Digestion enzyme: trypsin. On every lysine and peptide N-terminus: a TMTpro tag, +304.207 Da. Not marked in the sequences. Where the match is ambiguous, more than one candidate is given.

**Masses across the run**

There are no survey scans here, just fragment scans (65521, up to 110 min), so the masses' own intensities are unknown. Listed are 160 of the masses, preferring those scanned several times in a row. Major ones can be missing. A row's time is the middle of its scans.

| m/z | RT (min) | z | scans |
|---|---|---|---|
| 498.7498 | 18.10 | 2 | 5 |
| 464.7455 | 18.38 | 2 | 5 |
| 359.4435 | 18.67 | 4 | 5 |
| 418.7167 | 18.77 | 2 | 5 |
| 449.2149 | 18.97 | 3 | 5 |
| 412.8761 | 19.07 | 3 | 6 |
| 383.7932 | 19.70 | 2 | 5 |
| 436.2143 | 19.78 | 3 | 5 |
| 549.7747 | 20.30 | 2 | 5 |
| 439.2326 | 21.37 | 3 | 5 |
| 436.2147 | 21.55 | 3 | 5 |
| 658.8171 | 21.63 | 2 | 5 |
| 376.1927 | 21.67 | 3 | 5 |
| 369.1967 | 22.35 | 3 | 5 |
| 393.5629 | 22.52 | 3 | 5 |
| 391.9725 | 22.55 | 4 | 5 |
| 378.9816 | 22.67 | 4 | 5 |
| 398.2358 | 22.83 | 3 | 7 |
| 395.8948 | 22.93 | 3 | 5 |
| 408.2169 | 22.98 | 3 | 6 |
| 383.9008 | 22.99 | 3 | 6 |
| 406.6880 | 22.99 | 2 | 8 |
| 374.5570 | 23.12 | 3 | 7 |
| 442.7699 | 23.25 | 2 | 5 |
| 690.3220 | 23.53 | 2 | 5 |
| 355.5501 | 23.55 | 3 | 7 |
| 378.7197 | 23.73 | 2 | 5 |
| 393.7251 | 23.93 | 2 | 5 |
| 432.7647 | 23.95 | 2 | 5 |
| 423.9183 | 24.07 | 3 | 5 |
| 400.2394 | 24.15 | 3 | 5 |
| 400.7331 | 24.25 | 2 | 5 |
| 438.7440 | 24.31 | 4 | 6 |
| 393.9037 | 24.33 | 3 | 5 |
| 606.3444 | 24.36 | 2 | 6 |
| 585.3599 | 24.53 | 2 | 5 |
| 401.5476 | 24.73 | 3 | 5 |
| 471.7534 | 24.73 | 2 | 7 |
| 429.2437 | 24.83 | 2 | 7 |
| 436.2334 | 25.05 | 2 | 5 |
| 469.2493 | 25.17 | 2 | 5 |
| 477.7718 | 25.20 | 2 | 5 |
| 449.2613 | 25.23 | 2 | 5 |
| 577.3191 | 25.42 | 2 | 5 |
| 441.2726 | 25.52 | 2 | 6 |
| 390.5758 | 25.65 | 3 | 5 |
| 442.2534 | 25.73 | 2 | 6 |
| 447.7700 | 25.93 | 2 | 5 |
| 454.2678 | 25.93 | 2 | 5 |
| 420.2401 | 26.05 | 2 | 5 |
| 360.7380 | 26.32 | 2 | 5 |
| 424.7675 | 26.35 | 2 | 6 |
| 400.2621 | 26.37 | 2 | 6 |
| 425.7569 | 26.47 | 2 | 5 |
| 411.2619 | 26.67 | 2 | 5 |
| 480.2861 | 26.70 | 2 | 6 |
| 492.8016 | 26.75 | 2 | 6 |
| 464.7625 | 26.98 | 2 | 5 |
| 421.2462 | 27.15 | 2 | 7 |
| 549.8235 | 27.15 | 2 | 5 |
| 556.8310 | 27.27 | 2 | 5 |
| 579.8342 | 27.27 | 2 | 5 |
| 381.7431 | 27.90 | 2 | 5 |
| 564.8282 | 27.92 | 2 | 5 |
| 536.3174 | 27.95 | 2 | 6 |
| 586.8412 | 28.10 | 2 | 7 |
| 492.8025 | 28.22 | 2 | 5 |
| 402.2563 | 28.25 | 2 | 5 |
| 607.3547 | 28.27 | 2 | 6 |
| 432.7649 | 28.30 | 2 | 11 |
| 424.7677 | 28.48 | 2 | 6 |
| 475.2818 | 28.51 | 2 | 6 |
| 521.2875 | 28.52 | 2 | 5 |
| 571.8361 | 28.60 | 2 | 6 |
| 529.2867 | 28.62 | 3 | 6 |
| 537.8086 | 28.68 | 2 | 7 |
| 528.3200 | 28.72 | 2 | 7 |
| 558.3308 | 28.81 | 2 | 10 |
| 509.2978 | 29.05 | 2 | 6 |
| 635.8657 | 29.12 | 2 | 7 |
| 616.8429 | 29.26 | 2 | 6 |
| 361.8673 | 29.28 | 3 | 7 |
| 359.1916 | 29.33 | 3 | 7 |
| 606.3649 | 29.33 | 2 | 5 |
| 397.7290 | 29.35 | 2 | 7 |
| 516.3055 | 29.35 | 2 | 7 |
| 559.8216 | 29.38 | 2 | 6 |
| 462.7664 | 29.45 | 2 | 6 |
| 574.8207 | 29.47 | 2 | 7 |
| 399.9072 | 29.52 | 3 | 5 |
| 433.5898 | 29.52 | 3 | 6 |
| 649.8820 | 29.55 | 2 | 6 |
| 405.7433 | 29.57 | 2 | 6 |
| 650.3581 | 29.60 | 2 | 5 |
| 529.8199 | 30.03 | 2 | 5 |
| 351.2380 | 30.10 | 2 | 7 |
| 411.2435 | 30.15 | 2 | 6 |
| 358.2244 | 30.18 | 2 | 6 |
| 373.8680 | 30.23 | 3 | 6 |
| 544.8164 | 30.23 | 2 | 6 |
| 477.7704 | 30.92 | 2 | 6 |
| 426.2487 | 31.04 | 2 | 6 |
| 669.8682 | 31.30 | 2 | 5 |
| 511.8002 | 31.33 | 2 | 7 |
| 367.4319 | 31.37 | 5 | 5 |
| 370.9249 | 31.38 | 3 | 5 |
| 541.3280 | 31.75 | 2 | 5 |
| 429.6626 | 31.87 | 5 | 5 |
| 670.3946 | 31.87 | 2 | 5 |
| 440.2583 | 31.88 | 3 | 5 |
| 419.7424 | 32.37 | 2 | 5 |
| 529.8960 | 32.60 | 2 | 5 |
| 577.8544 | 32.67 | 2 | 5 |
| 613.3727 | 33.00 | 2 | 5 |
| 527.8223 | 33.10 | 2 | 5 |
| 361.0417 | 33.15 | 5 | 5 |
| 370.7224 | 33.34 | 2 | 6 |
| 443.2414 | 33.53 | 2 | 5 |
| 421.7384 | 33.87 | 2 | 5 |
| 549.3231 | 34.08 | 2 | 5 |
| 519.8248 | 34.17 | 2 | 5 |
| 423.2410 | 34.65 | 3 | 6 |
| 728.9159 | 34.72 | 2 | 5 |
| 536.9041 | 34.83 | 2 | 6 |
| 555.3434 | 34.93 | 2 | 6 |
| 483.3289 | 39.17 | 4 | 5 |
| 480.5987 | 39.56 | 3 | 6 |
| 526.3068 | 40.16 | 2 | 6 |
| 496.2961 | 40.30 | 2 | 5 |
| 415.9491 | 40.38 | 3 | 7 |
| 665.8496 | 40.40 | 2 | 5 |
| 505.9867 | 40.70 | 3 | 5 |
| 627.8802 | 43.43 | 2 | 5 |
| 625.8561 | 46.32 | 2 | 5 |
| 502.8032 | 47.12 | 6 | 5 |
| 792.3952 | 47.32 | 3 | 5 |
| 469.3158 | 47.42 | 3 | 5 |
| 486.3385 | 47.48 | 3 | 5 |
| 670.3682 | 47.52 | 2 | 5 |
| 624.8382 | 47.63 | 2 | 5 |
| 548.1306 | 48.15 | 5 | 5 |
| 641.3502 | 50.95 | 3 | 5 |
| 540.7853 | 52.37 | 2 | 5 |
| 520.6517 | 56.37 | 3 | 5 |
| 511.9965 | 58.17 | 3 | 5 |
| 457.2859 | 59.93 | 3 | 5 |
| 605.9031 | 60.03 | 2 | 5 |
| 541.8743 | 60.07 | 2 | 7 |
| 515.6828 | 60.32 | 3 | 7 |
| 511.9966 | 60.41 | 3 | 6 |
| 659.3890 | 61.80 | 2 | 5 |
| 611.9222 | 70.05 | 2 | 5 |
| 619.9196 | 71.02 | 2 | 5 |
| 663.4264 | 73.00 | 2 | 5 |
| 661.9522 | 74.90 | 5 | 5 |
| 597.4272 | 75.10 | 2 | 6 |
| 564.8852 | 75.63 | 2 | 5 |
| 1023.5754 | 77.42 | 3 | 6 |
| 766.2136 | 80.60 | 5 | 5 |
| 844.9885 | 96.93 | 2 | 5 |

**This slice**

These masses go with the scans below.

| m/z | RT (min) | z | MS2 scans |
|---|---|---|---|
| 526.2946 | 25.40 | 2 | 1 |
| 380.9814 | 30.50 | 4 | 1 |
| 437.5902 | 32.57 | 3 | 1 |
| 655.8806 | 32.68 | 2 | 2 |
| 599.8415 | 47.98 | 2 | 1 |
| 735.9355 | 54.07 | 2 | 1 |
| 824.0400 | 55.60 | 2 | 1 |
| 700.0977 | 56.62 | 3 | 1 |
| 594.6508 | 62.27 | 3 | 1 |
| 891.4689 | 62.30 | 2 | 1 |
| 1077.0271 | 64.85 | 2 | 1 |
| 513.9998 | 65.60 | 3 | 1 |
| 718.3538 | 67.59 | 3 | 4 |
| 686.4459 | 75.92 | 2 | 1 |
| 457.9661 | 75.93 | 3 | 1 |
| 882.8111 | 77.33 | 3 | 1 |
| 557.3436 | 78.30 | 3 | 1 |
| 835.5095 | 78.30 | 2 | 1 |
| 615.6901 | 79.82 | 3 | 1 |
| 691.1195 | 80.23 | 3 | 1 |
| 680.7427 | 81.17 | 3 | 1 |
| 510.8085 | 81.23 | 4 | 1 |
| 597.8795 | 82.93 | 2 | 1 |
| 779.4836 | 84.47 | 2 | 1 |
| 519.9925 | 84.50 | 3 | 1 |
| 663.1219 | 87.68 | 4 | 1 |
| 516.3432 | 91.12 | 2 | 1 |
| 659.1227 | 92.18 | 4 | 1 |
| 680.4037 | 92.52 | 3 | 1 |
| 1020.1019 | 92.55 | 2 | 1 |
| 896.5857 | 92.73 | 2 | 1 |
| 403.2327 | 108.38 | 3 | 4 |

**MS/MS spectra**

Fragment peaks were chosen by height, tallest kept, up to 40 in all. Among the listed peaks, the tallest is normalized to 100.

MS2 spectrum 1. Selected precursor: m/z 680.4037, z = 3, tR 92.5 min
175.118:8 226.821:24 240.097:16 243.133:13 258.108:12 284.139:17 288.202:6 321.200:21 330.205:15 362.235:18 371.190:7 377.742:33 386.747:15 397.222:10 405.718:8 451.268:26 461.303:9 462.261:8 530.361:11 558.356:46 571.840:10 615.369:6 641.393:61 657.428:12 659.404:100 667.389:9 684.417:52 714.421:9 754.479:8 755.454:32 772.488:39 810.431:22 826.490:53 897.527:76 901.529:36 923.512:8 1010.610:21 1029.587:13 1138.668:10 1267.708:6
Peaks accounted for: 659.404 (b4), 897.527 (y8), 641.393 (b4-H2O), 826.490 (y7), 684.417 (y5), 558.356 (b3), 772.488 (b5), 901.529 (b6), 755.454 (y6), 1010.610 (y9), 362.235 (b1), 284.139 (PW internal), 240.097 (EQ-H2O internal), 1029.587 (b7), 243.133 (LE internal), 258.108 (EQ internal), 530.361 (a3), 397.222 (PWI internal), 1138.668 (y10), 667.389 (y5-NH3), 175.118 (y1), 754.479 (b5-H2O), 371.190 (LEQ internal), 1267.708 (y11), 288.202 (y2)
Possible sequences:
  GPVTLEQLAAAPWILR	0.99

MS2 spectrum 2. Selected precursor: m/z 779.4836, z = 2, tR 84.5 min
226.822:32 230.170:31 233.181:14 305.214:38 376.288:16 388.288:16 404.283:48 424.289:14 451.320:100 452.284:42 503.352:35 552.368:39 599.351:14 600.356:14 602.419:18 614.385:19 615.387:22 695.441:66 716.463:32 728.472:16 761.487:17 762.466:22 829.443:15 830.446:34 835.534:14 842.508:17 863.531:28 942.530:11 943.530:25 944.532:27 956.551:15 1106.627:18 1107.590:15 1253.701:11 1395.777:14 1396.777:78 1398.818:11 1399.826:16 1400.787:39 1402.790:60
Peaks accounted for: 451.320 (y1), 695.441 (y3), 404.283 (b1), 305.214 (intact tag), 503.352 (b2), 716.463 (b4), 863.531 (b5), 602.419 (b3), 842.508 (y4), 376.288 (a1), 956.551 (y5), 835.534 (a5)
Possible sequences:
  VVVNFPFK	0.99

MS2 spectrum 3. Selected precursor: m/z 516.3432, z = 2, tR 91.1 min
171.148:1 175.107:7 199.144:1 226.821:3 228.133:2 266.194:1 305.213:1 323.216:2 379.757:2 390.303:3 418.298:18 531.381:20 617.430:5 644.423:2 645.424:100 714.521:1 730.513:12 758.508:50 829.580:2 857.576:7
Peaks accounted for: 645.424 (b3), 758.508 (b4), 531.381 (b2), 418.298 (b1), 730.513 (a4), 175.107 (y2), 857.576 (b5), 617.430 (a3), 390.303 (a1), 228.133 (LN internal), 829.580 (a5), 171.148 (VV-CO internal), 305.213 (intact tag), 199.144 (VV internal)
Possible sequences:
  LLNLVVG	0.90

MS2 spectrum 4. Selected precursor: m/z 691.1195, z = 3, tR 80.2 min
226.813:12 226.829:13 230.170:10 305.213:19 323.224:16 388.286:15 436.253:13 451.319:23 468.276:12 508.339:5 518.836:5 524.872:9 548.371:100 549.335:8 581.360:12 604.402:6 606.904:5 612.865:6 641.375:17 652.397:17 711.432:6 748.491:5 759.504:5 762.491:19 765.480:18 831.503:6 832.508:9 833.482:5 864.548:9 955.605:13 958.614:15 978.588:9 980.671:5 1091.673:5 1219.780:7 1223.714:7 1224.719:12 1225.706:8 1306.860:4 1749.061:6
Peaks accounted for: 548.371 (y2), 451.319 (y1), 305.213 (intact tag), 762.491 (b8²⁺), 765.480 (b4), 652.397 (b3), 468.276 (b1), 581.360 (b2), 864.548 (b5), 978.588 (b6), 604.402 (y5²⁺), 980.671 (y3), 1091.673 (b7), 759.504 (VNLK internal), 1306.860 (y6)
Possible sequences:
  YLAIVNLKPK	0.99

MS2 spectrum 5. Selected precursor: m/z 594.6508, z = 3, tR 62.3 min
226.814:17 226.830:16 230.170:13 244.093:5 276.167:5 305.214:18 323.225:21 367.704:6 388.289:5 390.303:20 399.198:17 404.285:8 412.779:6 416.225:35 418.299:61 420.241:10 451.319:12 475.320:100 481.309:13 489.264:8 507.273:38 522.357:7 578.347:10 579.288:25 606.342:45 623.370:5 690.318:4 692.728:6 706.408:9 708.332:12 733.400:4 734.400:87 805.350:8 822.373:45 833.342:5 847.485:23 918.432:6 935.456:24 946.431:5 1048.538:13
Peaks accounted for: 734.400 (b4), 606.342 (b3), 822.373 (y7), 507.273 (b2), 416.225 (y4), 579.288 (y5), 935.456 (y8), 847.485 (b5), 305.214 (intact tag), 399.198 (y4-NH3), 1048.538 (y9), 708.332 (y6), 578.347 (a3), 420.241 (b1), 706.408 (a4), 805.350 (y7-NH3), 489.264 (b2-H2O), 918.432 (y8-NH3), 244.093 (NE internal), 690.318 (y6-H2O)
Possible sequences:
  DSVQILNEYPGSR	0.99

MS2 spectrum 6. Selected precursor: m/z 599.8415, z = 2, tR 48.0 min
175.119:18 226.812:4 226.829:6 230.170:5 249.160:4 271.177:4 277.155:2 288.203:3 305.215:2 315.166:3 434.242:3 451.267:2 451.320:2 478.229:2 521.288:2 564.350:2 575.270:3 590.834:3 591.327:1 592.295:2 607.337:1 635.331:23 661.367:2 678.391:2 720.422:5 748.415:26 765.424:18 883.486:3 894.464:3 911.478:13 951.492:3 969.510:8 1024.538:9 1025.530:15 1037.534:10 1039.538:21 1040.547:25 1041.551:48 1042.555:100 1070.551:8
Peaks accounted for: 748.415 (b4), 635.331 (b3), 765.424 (y6), 175.119 (y1), 911.478 (b5), 720.422 (a4), 271.177 (y2-NH3), 883.486 (a5), 590.834 (precursor-H2O²⁺), 434.242 (y3-NH3), 315.166 (SNI internal), 288.203 (y2), 451.267 (y3), 521.288 (b2), 564.350 (y4), 661.367 (y5-NH3), 478.229 (SNIY internal), 678.391 (y5), 305.215 (intact tag), 607.337 (a3), 591.327 (precursor-NH3²⁺)
Possible sequences:
  ESNIYIR	0.99

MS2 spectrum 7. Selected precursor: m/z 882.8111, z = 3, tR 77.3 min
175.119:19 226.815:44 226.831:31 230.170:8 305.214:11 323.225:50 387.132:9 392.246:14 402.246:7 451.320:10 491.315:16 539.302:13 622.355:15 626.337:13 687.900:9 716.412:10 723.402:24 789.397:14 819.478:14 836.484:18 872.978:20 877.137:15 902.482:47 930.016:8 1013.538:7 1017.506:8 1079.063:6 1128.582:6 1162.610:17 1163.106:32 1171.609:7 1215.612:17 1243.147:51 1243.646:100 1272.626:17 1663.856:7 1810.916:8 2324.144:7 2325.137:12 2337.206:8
Peaks accounted for: no ion series assigned
Possible sequences: unassigned

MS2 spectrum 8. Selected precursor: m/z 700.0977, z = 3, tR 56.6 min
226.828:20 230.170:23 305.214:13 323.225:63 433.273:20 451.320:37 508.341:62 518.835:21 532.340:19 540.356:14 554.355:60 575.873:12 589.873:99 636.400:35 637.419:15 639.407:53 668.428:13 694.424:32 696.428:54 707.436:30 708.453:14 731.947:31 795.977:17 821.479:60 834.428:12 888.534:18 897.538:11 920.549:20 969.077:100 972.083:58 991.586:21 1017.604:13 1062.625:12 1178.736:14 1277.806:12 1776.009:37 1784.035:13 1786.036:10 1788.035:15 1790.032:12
Peaks accounted for: 821.479 (y5), 696.428 (b7²⁺), 639.407 (b6²⁺), 451.320 (y1), 636.400 (y3), 694.424 (precursor-NH3³⁺), 731.947 (b8²⁺), 707.436 (y4), 305.214 (intact tag), 1277.806 (b6)
Possible sequences:
  DLIAKQNAANK	0.65
  another sequence or form	0.35

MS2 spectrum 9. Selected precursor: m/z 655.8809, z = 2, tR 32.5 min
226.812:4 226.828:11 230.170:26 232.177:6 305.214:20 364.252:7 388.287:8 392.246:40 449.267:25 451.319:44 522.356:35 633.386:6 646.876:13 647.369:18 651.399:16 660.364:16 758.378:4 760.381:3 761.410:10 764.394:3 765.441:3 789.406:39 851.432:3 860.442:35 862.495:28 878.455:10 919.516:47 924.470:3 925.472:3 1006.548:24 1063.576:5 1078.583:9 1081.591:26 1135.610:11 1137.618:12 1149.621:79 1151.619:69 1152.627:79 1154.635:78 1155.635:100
Peaks accounted for: 919.516 (y6), 451.319 (y1), 392.246 (b1), 789.406 (b5), 522.356 (y2), 860.442 (b6), 862.495 (y5), 449.267 (b2), 305.214 (intact tag), 647.369 (precursor-NH3²⁺), 660.364 (b4), 651.399 (y3), 646.876 (precursor-H2O²⁺), 761.410 (a5), 364.252 (a1), 633.386 (y3-H2O), 765.441 (y4)
Possible sequences:
  SGPNEAK	0.99

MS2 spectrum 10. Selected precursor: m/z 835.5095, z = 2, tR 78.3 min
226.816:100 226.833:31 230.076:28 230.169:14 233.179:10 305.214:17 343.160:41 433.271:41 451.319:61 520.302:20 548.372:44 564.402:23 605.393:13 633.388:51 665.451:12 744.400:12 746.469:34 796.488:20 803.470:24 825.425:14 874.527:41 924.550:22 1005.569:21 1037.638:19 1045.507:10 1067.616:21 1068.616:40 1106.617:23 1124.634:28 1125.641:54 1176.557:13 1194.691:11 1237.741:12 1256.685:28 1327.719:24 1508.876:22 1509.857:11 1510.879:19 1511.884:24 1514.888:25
Peaks accounted for: 451.319 (y1), 633.388 (b3), 874.527 (b5), 433.271 (b1), 746.469 (b4), 1106.617 (b7), 564.402 (y2), 924.550 (y5), 1005.569 (b6), 520.302 (b2), 796.488 (y4), 1037.638 (y6), 305.214 (intact tag), 605.393 (a3), 665.451 (y3), 1237.741 (y8)
Possible sequences:
  QSLIQMTLK	0.99

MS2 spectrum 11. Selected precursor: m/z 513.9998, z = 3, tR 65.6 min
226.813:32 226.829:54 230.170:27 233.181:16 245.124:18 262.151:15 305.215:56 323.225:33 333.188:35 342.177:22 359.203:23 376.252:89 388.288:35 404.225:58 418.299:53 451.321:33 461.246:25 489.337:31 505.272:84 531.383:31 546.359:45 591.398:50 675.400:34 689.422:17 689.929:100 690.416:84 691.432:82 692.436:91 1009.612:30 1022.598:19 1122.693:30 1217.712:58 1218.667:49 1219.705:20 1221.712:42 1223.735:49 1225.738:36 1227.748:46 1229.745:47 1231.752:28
Peaks accounted for: 305.215 (intact tag), 418.299 (b1), 591.398 (b5²⁺), 531.383 (b2), 1009.612 (y6), 1122.693 (y7), 359.203 (y3), 342.177 (y3-NH3), 245.124 (y2-NH3), 262.151 (y2)
Possible sequences:
  LIFAKPSR	0.98

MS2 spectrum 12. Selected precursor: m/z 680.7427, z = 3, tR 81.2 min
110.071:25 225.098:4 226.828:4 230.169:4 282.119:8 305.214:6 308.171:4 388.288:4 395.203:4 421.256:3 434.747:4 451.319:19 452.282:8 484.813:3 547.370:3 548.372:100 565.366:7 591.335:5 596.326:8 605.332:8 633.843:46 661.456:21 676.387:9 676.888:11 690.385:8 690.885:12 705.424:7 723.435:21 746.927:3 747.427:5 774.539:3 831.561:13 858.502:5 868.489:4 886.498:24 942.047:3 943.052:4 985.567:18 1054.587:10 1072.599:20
Peaks accounted for: 548.372 (y2), 633.843 (b9²⁺), 110.071 (imm(H)), 886.498 (b5), 661.456 (y3), 723.435 (b4), 1072.599 (b7), 451.319 (y1), 985.567 (b6), 831.561 (y5), 690.885 (b10²⁺ M+1), 1054.587 (b7-H2O), 690.385 (b10²⁺), 605.332 (b8²⁺), 452.282 (b1), 596.326 (b8-H2O²⁺), 282.119 (SHG internal), 565.366 (b2), 705.424 (b4-H2O), 305.214 (intact tag), 747.427 (b11²⁺ M+1), 858.502 (a5), 308.171 (HGI internal), 395.203 (SHGI internal), 225.098 (SH internal), 868.489 (b5-H2O), 421.256 (HGIL internal), 746.927 (b11²⁺), 774.539 (y4), 484.813 (y6²⁺)
Possible sequences:
  FLGTYVSHGILPK	0.99

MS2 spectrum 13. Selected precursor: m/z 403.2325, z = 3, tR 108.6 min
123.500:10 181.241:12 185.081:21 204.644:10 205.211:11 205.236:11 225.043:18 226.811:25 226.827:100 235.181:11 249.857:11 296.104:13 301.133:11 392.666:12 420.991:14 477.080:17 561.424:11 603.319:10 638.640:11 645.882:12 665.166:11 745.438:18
Peaks accounted for: no ion series assigned
Possible sequences: unidentified

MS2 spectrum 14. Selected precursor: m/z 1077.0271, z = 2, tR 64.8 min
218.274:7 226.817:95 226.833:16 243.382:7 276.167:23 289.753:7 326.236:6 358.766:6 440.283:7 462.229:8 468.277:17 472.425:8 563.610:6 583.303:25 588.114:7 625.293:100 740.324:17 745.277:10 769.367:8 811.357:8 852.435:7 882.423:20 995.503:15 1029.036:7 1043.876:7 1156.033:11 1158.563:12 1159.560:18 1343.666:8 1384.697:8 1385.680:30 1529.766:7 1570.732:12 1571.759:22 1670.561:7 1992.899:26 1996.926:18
Peaks accounted for: 625.293 (y5), 1385.680 (y12), 583.303 (b2), 276.167 (y2), 882.423 (b5), 740.324 (y6), 468.277 (b1), 995.503 (b6), 1570.732 (y14), 1158.563 (b7), 811.357 (y7), 462.229 (y4), 440.283 (a1)
Possible sequences:
  YDANNIYLAAN(deam)YGETR	0.99

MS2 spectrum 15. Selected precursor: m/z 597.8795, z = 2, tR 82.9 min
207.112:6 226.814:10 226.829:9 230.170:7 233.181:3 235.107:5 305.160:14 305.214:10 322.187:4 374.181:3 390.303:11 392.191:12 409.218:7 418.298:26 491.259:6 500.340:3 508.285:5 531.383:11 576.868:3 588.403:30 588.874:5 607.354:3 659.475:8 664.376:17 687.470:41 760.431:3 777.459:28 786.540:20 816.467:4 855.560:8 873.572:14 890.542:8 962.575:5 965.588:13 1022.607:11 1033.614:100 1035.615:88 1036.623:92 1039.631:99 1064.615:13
Peaks accounted for: 687.470 (b4), 588.403 (b3), 777.459 (y7), 418.298 (b1), 786.540 (b5), 664.376 (y6), 305.160 (y2-NH3), 873.572 (b6), 392.191 (y3-NH3), 390.303 (a1), 531.383 (b2), 305.214 (intact tag), 659.475 (a4), 855.560 (b6-H2O), 409.218 (y3), 491.259 (y4-NH3), 588.874 (precursor-H2O²⁺), 508.285 (y4), 322.187 (y2), 760.431 (y7-NH3), 607.354 (y5)
Possible sequences:
  LLGVVSFR	0.99

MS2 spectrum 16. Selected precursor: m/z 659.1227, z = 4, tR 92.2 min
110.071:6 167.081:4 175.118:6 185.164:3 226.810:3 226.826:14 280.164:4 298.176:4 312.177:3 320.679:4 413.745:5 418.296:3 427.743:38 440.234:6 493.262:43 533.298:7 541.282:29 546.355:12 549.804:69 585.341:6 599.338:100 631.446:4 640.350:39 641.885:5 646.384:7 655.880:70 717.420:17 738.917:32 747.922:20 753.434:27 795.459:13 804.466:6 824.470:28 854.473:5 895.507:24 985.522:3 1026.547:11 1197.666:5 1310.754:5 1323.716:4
Peaks accounted for: 599.338 (b8²⁺), 655.880 (b9²⁺), 549.804 (b7²⁺), 493.262 (b6²⁺), 640.350 (y5), 427.743 (b5²⁺), 738.917 (b11-H2O²⁺), 541.282 (y4), 824.470 (y7), 753.434 (y6), 895.507 (y8), 747.922 (b11²⁺), 717.420 (b4), 795.459 (b12-H2O²⁺), 1026.547 (y9), 646.384 (b3), 533.298 (b2), 110.071 (imm(H)), 440.234 (y3), 804.466 (b12²⁺), 175.118 (y1), 1197.666 (b8), 1310.754 (b9), 854.473 (b5), 1323.716 (y12), 280.164 (LPS-H2O internal), 320.679 (y5²⁺), 298.176 (LPS internal), 312.177 (y2), 985.522 (b6)
Possible sequences:
  NNIAHMLVLPSLMAAIVTQHR	0.99

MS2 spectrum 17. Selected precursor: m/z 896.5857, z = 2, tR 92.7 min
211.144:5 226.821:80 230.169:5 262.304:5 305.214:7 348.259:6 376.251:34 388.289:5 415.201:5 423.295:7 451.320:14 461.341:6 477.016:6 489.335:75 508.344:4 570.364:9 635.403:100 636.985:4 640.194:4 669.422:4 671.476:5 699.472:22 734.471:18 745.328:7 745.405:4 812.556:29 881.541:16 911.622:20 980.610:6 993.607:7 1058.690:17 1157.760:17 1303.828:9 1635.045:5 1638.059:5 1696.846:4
Peaks accounted for: 635.403 (y3), 489.335 (b2), 376.251 (b1), 812.556 (b5), 699.472 (b4), 911.622 (b6), 734.471 (y4), 1058.690 (b7), 1157.760 (b8), 881.541 (y5), 451.320 (y1), 1303.828 (y9), 570.364 (PLLVF internal), 423.295 (PLLV internal), 305.214 (intact tag), 461.341 (a2), 348.259 (a1), 980.610 (y6), 211.144 (LP internal), 671.476 (a4)
Possible sequences:
  ALPLLVFVPSK	0.99

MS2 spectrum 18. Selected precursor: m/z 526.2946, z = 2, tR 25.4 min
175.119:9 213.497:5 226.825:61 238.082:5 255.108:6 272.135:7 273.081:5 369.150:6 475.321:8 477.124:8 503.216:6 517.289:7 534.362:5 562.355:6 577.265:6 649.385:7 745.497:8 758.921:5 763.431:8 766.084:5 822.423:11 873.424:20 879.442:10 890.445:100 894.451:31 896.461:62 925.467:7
Peaks accounted for: 175.119 (y1), 475.321 (b2), 763.431 (b5), 517.289 (precursor-H2O²⁺), 649.385 (b4), 272.135 (y2-NH3), 562.355 (b3), 577.265 (y5), 534.362 (a3)
Possible sequences:
  GISSNNR	0.80
  another sequence or form	0.20

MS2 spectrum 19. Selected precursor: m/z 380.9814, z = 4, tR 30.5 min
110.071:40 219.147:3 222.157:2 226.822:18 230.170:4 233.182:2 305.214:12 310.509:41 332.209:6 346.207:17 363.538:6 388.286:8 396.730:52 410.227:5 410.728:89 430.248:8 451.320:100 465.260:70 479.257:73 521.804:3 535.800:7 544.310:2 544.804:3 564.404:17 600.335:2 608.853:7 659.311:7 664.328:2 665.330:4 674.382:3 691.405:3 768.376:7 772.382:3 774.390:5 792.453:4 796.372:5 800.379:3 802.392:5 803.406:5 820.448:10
Peaks accounted for: 451.320 (y1), 410.728 (b4²⁺), 479.257 (b5²⁺), 110.071 (imm(H)), 346.207 (b3²⁺), 564.404 (y2), 305.214 (intact tag), 820.448 (b4), 535.800 (b6²⁺), 792.453 (a4), 691.405 (b3), 674.382 (b3-NH3)
Possible sequences:
  RTEEHIK	0.80
  another sequence or form	0.20

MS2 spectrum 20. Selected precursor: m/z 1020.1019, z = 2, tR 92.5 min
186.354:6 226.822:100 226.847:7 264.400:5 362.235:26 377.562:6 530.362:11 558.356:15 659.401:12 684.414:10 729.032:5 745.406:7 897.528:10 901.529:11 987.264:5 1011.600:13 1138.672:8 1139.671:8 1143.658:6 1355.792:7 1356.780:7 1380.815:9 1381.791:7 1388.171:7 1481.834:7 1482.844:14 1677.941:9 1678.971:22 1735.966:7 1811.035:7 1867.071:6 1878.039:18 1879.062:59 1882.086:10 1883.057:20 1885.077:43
The same neutral mass as scan 1, in a different charge state and at about the same time. Recurring here: that scan's b1, b3, b4, b6, y5, y8 and y10.
Peaks accounted for: 362.235 (b1), 558.356 (b3), 1011.600 (precursor-NH3²⁺), 659.401 (b4), 901.529 (b6), 530.362 (a3), 684.414 (y5), 897.528 (y8), 1677.941 (y15), 1380.815 (y12), 1139.671 (y10 M+1), 1138.672 (y10), 1481.834 (y13), 1355.792 (b11)
Possible sequences:
  GPVTLEQLAAAPWILR	0.90

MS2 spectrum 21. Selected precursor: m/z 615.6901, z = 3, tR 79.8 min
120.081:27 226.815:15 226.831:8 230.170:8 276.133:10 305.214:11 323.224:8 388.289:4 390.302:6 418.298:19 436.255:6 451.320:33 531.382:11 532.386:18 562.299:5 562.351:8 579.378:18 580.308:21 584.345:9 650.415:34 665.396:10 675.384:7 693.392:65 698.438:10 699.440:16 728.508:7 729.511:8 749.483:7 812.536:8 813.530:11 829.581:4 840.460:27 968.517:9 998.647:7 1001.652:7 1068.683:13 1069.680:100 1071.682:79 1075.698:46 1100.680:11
Peaks accounted for: 693.392 (b4), 650.415 (y3), 451.320 (y1), 120.081 (imm(F)), 840.460 (b5), 580.308 (b3), 579.378 (y2), 305.214 (intact tag), 665.396 (a4), 968.517 (b6), 562.351 (y2-NH3), 749.483 (y4), 675.384 (b4-H2O), 436.255 (b1), 562.299 (b3-H2O)
Possible sequences:
  MGSLFQQVAQK	0.99

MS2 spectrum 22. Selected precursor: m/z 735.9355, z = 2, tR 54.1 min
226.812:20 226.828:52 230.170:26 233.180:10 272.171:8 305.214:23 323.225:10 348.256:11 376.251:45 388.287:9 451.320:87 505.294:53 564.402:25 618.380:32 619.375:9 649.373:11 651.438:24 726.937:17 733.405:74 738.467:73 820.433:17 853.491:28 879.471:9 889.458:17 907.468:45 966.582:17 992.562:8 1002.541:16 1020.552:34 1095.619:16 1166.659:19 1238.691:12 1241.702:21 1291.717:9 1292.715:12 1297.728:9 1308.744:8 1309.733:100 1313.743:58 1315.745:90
Peaks accounted for: 451.320 (y1), 733.405 (b4), 738.467 (y4), 505.294 (b2), 907.468 (b6), 376.251 (b1), 1020.552 (b7), 618.380 (b3), 853.491 (y5), 564.402 (y2), 651.438 (y3), 305.214 (intact tag), 966.582 (y6), 889.458 (b6-H2O), 820.433 (b5), 726.937 (precursor-H2O²⁺), 1002.541 (b7-H2O), 1095.619 (y7), 348.256 (a1), 879.471 (a6), 992.562 (a7)
Possible sequences:
  AEIDSSIK	0.99

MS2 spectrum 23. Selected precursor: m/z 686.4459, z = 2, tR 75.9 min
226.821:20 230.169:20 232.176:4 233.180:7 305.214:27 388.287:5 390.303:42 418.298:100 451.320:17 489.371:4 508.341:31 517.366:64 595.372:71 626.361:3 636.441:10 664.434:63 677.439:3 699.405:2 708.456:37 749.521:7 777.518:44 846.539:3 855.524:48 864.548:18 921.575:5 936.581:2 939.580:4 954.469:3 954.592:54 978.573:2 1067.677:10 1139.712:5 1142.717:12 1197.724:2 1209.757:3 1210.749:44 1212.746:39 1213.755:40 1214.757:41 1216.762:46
Peaks accounted for: 418.298 (b1), 595.372 (y3), 517.366 (b2), 664.434 (b3), 954.592 (y6), 855.524 (y5), 777.518 (b4), 390.303 (a1), 708.456 (y4), 508.341 (y2), 305.214 (intact tag), 864.548 (b5), 451.320 (y1), 636.441 (a3), 749.521 (a4), 921.575 (b6), 489.371 (a2), 677.439 (precursor-H2O²⁺), 846.539 (b5-H2O), 936.581 (y6-H2O)
Possible sequences:
  IVFISGK	0.99

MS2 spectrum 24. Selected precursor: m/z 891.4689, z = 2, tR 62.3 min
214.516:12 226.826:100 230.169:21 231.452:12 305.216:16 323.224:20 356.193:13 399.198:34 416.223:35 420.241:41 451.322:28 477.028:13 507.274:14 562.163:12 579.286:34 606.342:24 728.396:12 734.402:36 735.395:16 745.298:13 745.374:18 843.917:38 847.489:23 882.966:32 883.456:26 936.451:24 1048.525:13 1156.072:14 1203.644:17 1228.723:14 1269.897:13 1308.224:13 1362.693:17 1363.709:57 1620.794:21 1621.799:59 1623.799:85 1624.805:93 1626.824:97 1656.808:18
The same neutral mass as scan 5, in a different charge state and at about the same time. Recurring here: that scan's b1, b2, b3, b4, b5, y4, y5 and y9.
Peaks accounted for: 420.241 (b1), 734.402 (b4), 416.223 (y4), 399.198 (y4-NH3), 579.286 (y5), 882.966 (precursor-NH3²⁺), 606.342 (b3), 847.489 (b5), 1362.693 (y12), 1203.644 (b8), 305.216 (intact tag), 507.274 (b2), 1048.525 (y9)
Possible sequences:
  DSVQILNEYPGSR	0.99

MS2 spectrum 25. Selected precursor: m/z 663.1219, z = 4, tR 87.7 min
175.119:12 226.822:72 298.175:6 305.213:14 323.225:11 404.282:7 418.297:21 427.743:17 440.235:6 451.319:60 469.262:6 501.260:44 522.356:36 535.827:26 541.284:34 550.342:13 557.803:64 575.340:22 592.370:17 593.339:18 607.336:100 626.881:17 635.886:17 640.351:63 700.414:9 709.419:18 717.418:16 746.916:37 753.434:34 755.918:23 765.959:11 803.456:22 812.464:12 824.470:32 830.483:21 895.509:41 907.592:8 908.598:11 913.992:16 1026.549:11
Relative to scan 16, this peptide measures about 16.00 Da heavier. Recurring here: that scan's y1, y3, y4, y5, y6, y7, y8 and y9. Moved by the same mass, divided by the ion's charge: that scan's b6²⁺ to 501.260, b7²⁺ to 557.803, b8²⁺ to 607.336, b11²⁺ to 755.918, b12²⁺ to 812.464.
Peaks accounted for: 607.336 (b8²⁺), 557.803 (b7²⁺), 640.351 (y5), 501.260 (b6²⁺), 895.509 (y8), 746.916 (b11-H2O²⁺), 541.284 (y4), 753.434 (y6), 824.470 (y7), 755.918 (b11²⁺), 803.456 (b12-H2O²⁺), 427.743 (b5²⁺), 717.418 (b4), 305.213 (intact tag), 175.119 (y1), 812.464 (b12²⁺), 1026.549 (y9), 298.175 (LPS internal), 440.235 (y3)
Possible sequences:
  NNIAHM(ox)LVLPSLMAAIVTQHR	0.99

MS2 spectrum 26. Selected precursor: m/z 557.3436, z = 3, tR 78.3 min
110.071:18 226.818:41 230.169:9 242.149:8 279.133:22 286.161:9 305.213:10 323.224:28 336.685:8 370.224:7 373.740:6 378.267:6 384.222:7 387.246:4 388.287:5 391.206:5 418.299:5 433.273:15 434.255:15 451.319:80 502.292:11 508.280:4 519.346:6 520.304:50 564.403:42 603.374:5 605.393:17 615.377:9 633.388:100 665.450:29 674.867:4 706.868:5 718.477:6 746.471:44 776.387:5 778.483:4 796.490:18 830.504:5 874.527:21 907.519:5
The same neutral mass as scan 10, at another charge and at about the same time. Shared peaks include scan 10's b2, b3, b4, b5, y1, y2, y3 and y4.
Peaks accounted for: 633.388 (b3), 451.319 (y1), 520.304 (b2), 746.471 (b4), 564.403 (y2), 665.450 (y3), 874.527 (b5), 796.490 (y4), 605.393 (a3), 433.273 (b1), 502.292 (b2-H2O), 305.213 (intact tag), 615.377 (b3-H2O), 242.149 (IQ internal), 718.477 (a4), 907.519 (y5-NH3), 778.483 (y4-H2O)
Possible sequences:
  QSLIQMTLK	0.99

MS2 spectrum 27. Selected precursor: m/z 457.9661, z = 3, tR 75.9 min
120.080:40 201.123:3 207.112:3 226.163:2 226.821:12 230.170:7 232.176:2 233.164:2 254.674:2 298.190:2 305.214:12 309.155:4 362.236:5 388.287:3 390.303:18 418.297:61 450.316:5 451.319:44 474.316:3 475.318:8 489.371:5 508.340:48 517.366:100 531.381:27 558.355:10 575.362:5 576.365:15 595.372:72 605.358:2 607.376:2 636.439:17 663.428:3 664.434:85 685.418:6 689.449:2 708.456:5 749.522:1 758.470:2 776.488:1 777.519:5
Same neutral mass as scan 23, at another charge and at about the same time. The peaks in common include scan 23's b1, b2, b3, b4, y1, y2, y3 and y4.
Peaks accounted for: 517.366 (b2), 664.434 (b3), 595.372 (y3), 418.297 (b1), 508.340 (y2), 451.319 (y1), 120.080 (imm(F)), 390.303 (a1), 636.439 (a3), 305.214 (intact tag), 777.519 (b4), 489.371 (a2), 708.456 (y4), 201.123 (IS internal), 298.190 (y3²⁺), 226.163 (y1²⁺), 254.674 (y2²⁺), 749.522 (a4)
Possible sequences:
  IVFISGK	0.99

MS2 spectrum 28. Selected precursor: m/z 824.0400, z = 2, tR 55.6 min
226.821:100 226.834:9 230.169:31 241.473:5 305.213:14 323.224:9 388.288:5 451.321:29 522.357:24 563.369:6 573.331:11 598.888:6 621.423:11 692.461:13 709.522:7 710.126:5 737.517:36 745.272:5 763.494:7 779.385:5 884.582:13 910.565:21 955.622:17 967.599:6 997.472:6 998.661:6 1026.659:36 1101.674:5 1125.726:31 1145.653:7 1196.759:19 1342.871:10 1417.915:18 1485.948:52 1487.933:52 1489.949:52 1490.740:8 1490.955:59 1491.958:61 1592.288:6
Peaks accounted for: 737.517 (b1), 1026.659 (b4), 1125.726 (b5), 451.321 (y1), 522.357 (y2), 910.565 (y6), 1196.759 (b6), 955.622 (b3), 305.213 (intact tag), 692.461 (y4), 884.582 (b2), 621.423 (y3), 709.522 (a1), 763.494 (y5), 998.661 (a4), 598.888 (b6²⁺), 563.369 (b5²⁺)
Possible sequences:
  KFAAVAK	0.99

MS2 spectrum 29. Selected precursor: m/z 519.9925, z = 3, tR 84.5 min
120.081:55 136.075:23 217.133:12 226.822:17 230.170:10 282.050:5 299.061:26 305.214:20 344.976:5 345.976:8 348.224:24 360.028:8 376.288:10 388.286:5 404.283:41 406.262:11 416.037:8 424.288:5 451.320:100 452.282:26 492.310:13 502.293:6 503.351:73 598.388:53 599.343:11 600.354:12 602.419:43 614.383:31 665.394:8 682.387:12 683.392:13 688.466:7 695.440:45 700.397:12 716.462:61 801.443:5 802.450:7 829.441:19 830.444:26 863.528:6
Same neutral mass as scan 2, at another charge and at about the same time. Recurring here: scan 2's b1, b2, b3, b4, b5, y1 and y3.
Peaks accounted for: 451.320 (y1), 503.351 (b2), 716.462 (b4), 120.081 (imm(F)), 598.388 (y2), 695.440 (y3), 602.419 (b3), 404.283 (b1), 348.224 (y3²⁺), 305.214 (intact tag), 376.288 (a1), 688.466 (a4), 863.528 (b5)
Possible sequences:
  VVVNFPFK	0.99

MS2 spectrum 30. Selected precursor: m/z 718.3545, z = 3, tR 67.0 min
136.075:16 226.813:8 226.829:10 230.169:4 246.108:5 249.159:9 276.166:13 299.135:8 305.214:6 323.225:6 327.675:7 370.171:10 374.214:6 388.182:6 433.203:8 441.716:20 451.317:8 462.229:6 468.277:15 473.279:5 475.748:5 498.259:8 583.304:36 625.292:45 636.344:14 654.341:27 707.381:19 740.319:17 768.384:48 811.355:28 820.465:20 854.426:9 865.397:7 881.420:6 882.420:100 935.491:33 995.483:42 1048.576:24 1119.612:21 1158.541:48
Same neutral mass as scan 14, in a different charge state, but 2 min later. Recurring here: scan 14's b1, b2, b5, y2, y4, y5, y6 and y7.
Peaks accounted for: 882.420 (b5), 768.384 (b4), 1158.541 (y10), 625.292 (y5), 995.483 (y9), 583.304 (b2), 811.355 (y7), 654.341 (b3), 740.319 (y6), 136.075 (imm(Y)), 468.277 (b1), 276.166 (y2), 854.426 (a5), 865.397 (b5-NH3), 462.229 (y4), 388.182 (y3-NH3), 305.214 (intact tag)
Possible sequences:
  YDANNIYLAAN(deam)YGETR	0.99

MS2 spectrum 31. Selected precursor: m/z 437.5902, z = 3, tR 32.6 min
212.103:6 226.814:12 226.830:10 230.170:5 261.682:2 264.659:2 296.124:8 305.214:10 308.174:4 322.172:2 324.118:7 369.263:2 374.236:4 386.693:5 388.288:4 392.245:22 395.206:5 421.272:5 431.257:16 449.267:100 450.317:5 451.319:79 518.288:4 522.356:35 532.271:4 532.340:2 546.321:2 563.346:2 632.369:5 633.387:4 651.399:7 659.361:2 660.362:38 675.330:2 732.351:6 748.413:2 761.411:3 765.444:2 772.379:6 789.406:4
The same neutral mass as scan 9, in a different charge state and at about the same time. Recurring here: that scan's b1, b2, b4, b5, y1, y2, y3 and y4.
Peaks accounted for: 449.267 (b2), 451.319 (y1), 660.362 (b4), 522.356 (y2), 392.245 (b1), 431.257 (b2-H2O), 305.214 (intact tag), 651.399 (y3), 212.103 (PN internal), 772.379 (b5-NH3), 632.369 (a4), 421.272 (a2), 633.387 (y3-H2O), 789.406 (b5), 761.411 (a5), 261.682 (y2²⁺), 546.321 (b3), 748.413 (y4-NH3), 765.444 (y4)
Possible sequences:
  SGPNEAK	0.99

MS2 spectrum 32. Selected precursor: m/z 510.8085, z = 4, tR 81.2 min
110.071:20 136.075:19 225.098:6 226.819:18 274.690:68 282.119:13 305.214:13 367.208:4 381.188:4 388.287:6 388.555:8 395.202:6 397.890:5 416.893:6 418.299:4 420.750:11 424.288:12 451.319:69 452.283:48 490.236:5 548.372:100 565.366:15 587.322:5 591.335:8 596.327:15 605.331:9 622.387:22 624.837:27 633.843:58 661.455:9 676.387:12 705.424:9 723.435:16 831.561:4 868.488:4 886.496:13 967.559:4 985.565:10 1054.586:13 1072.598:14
The same neutral mass as scan 12, in a different charge state and at about the same time. Recurring here: scan 12's b6, b7, b8²⁺, b9²⁺, y1, y2, y3 and y5.
Peaks accounted for: 548.372 (y2), 451.319 (y1), 274.690 (y2²⁺), 633.843 (b9²⁺), 452.283 (b1), 624.837 (b9-H2O²⁺), 622.387 (b3), 110.071 (imm(H)), 136.075 (imm(Y)), 723.435 (b4), 596.327 (b8-H2O²⁺), 565.366 (b2), 1072.598 (b7), 282.119 (SHG internal), 305.214 (intact tag), 1054.586 (b7-H2O), 886.496 (b5), 424.288 (a1), 985.565 (b6), 705.424 (b4-H2O), 605.331 (b8²⁺), 661.455 (y3), 225.098 (SH internal), 395.202 (SHGI internal), 868.488 (b5-H2O), 831.561 (y5), 381.188 (VSHG internal), 967.559 (b6-H2O)
Possible sequences:
  FLGTYVSHGILPK	0.99

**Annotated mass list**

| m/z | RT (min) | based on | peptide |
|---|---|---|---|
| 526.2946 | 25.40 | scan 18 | GISSNNR (uncertain) |
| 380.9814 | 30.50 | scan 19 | RTEEHIK (uncertain) |
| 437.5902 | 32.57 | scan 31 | SGPNEAK |
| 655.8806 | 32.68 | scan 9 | SGPNEAK |
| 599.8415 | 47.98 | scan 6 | ESNIYIR |
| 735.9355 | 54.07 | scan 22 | AEIDSSIK |
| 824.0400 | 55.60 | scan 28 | KFAAVAK |
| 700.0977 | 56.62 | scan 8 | DLIAKQNAANK (uncertain) |
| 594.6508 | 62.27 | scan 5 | DSVQILNEYPGSR |
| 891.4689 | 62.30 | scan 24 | DSVQILNEYPGSR |
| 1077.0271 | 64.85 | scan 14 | YDANNIYLAAN(deam)YGETR |
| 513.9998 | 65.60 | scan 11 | LIFAKPSR |
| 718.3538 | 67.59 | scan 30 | YDANNIYLAAN(deam)YGETR |
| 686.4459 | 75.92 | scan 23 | IVFISGK |
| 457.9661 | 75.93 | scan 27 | IVFISGK |
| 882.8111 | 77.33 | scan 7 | unassigned |
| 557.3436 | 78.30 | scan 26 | QSLIQMTLK |
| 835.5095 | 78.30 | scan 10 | QSLIQMTLK |
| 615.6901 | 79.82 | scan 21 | MGSLFQQVAQK |
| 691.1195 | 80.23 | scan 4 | YLAIVNLKPK |
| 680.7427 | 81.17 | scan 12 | FLGTYVSHGILPK |
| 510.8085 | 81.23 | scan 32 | FLGTYVSHGILPK |
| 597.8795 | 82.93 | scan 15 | LLGVVSFR |
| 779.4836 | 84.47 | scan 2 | VVVNFPFK |
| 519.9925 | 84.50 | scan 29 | VVVNFPFK |
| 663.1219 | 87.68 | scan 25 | NNIAHM(ox)LVLPSLMAAIVTQHR |
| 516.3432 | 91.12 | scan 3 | LLNLVVG |
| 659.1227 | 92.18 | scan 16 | NNIAHMLVLPSLMAAIVTQHR |
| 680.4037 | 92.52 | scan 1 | GPVTLEQLAAAPWILR |
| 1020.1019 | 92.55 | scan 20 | GPVTLEQLAAAPWILR |
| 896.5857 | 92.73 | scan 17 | ALPLLVFVPSK |
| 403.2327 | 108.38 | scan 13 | unassigned |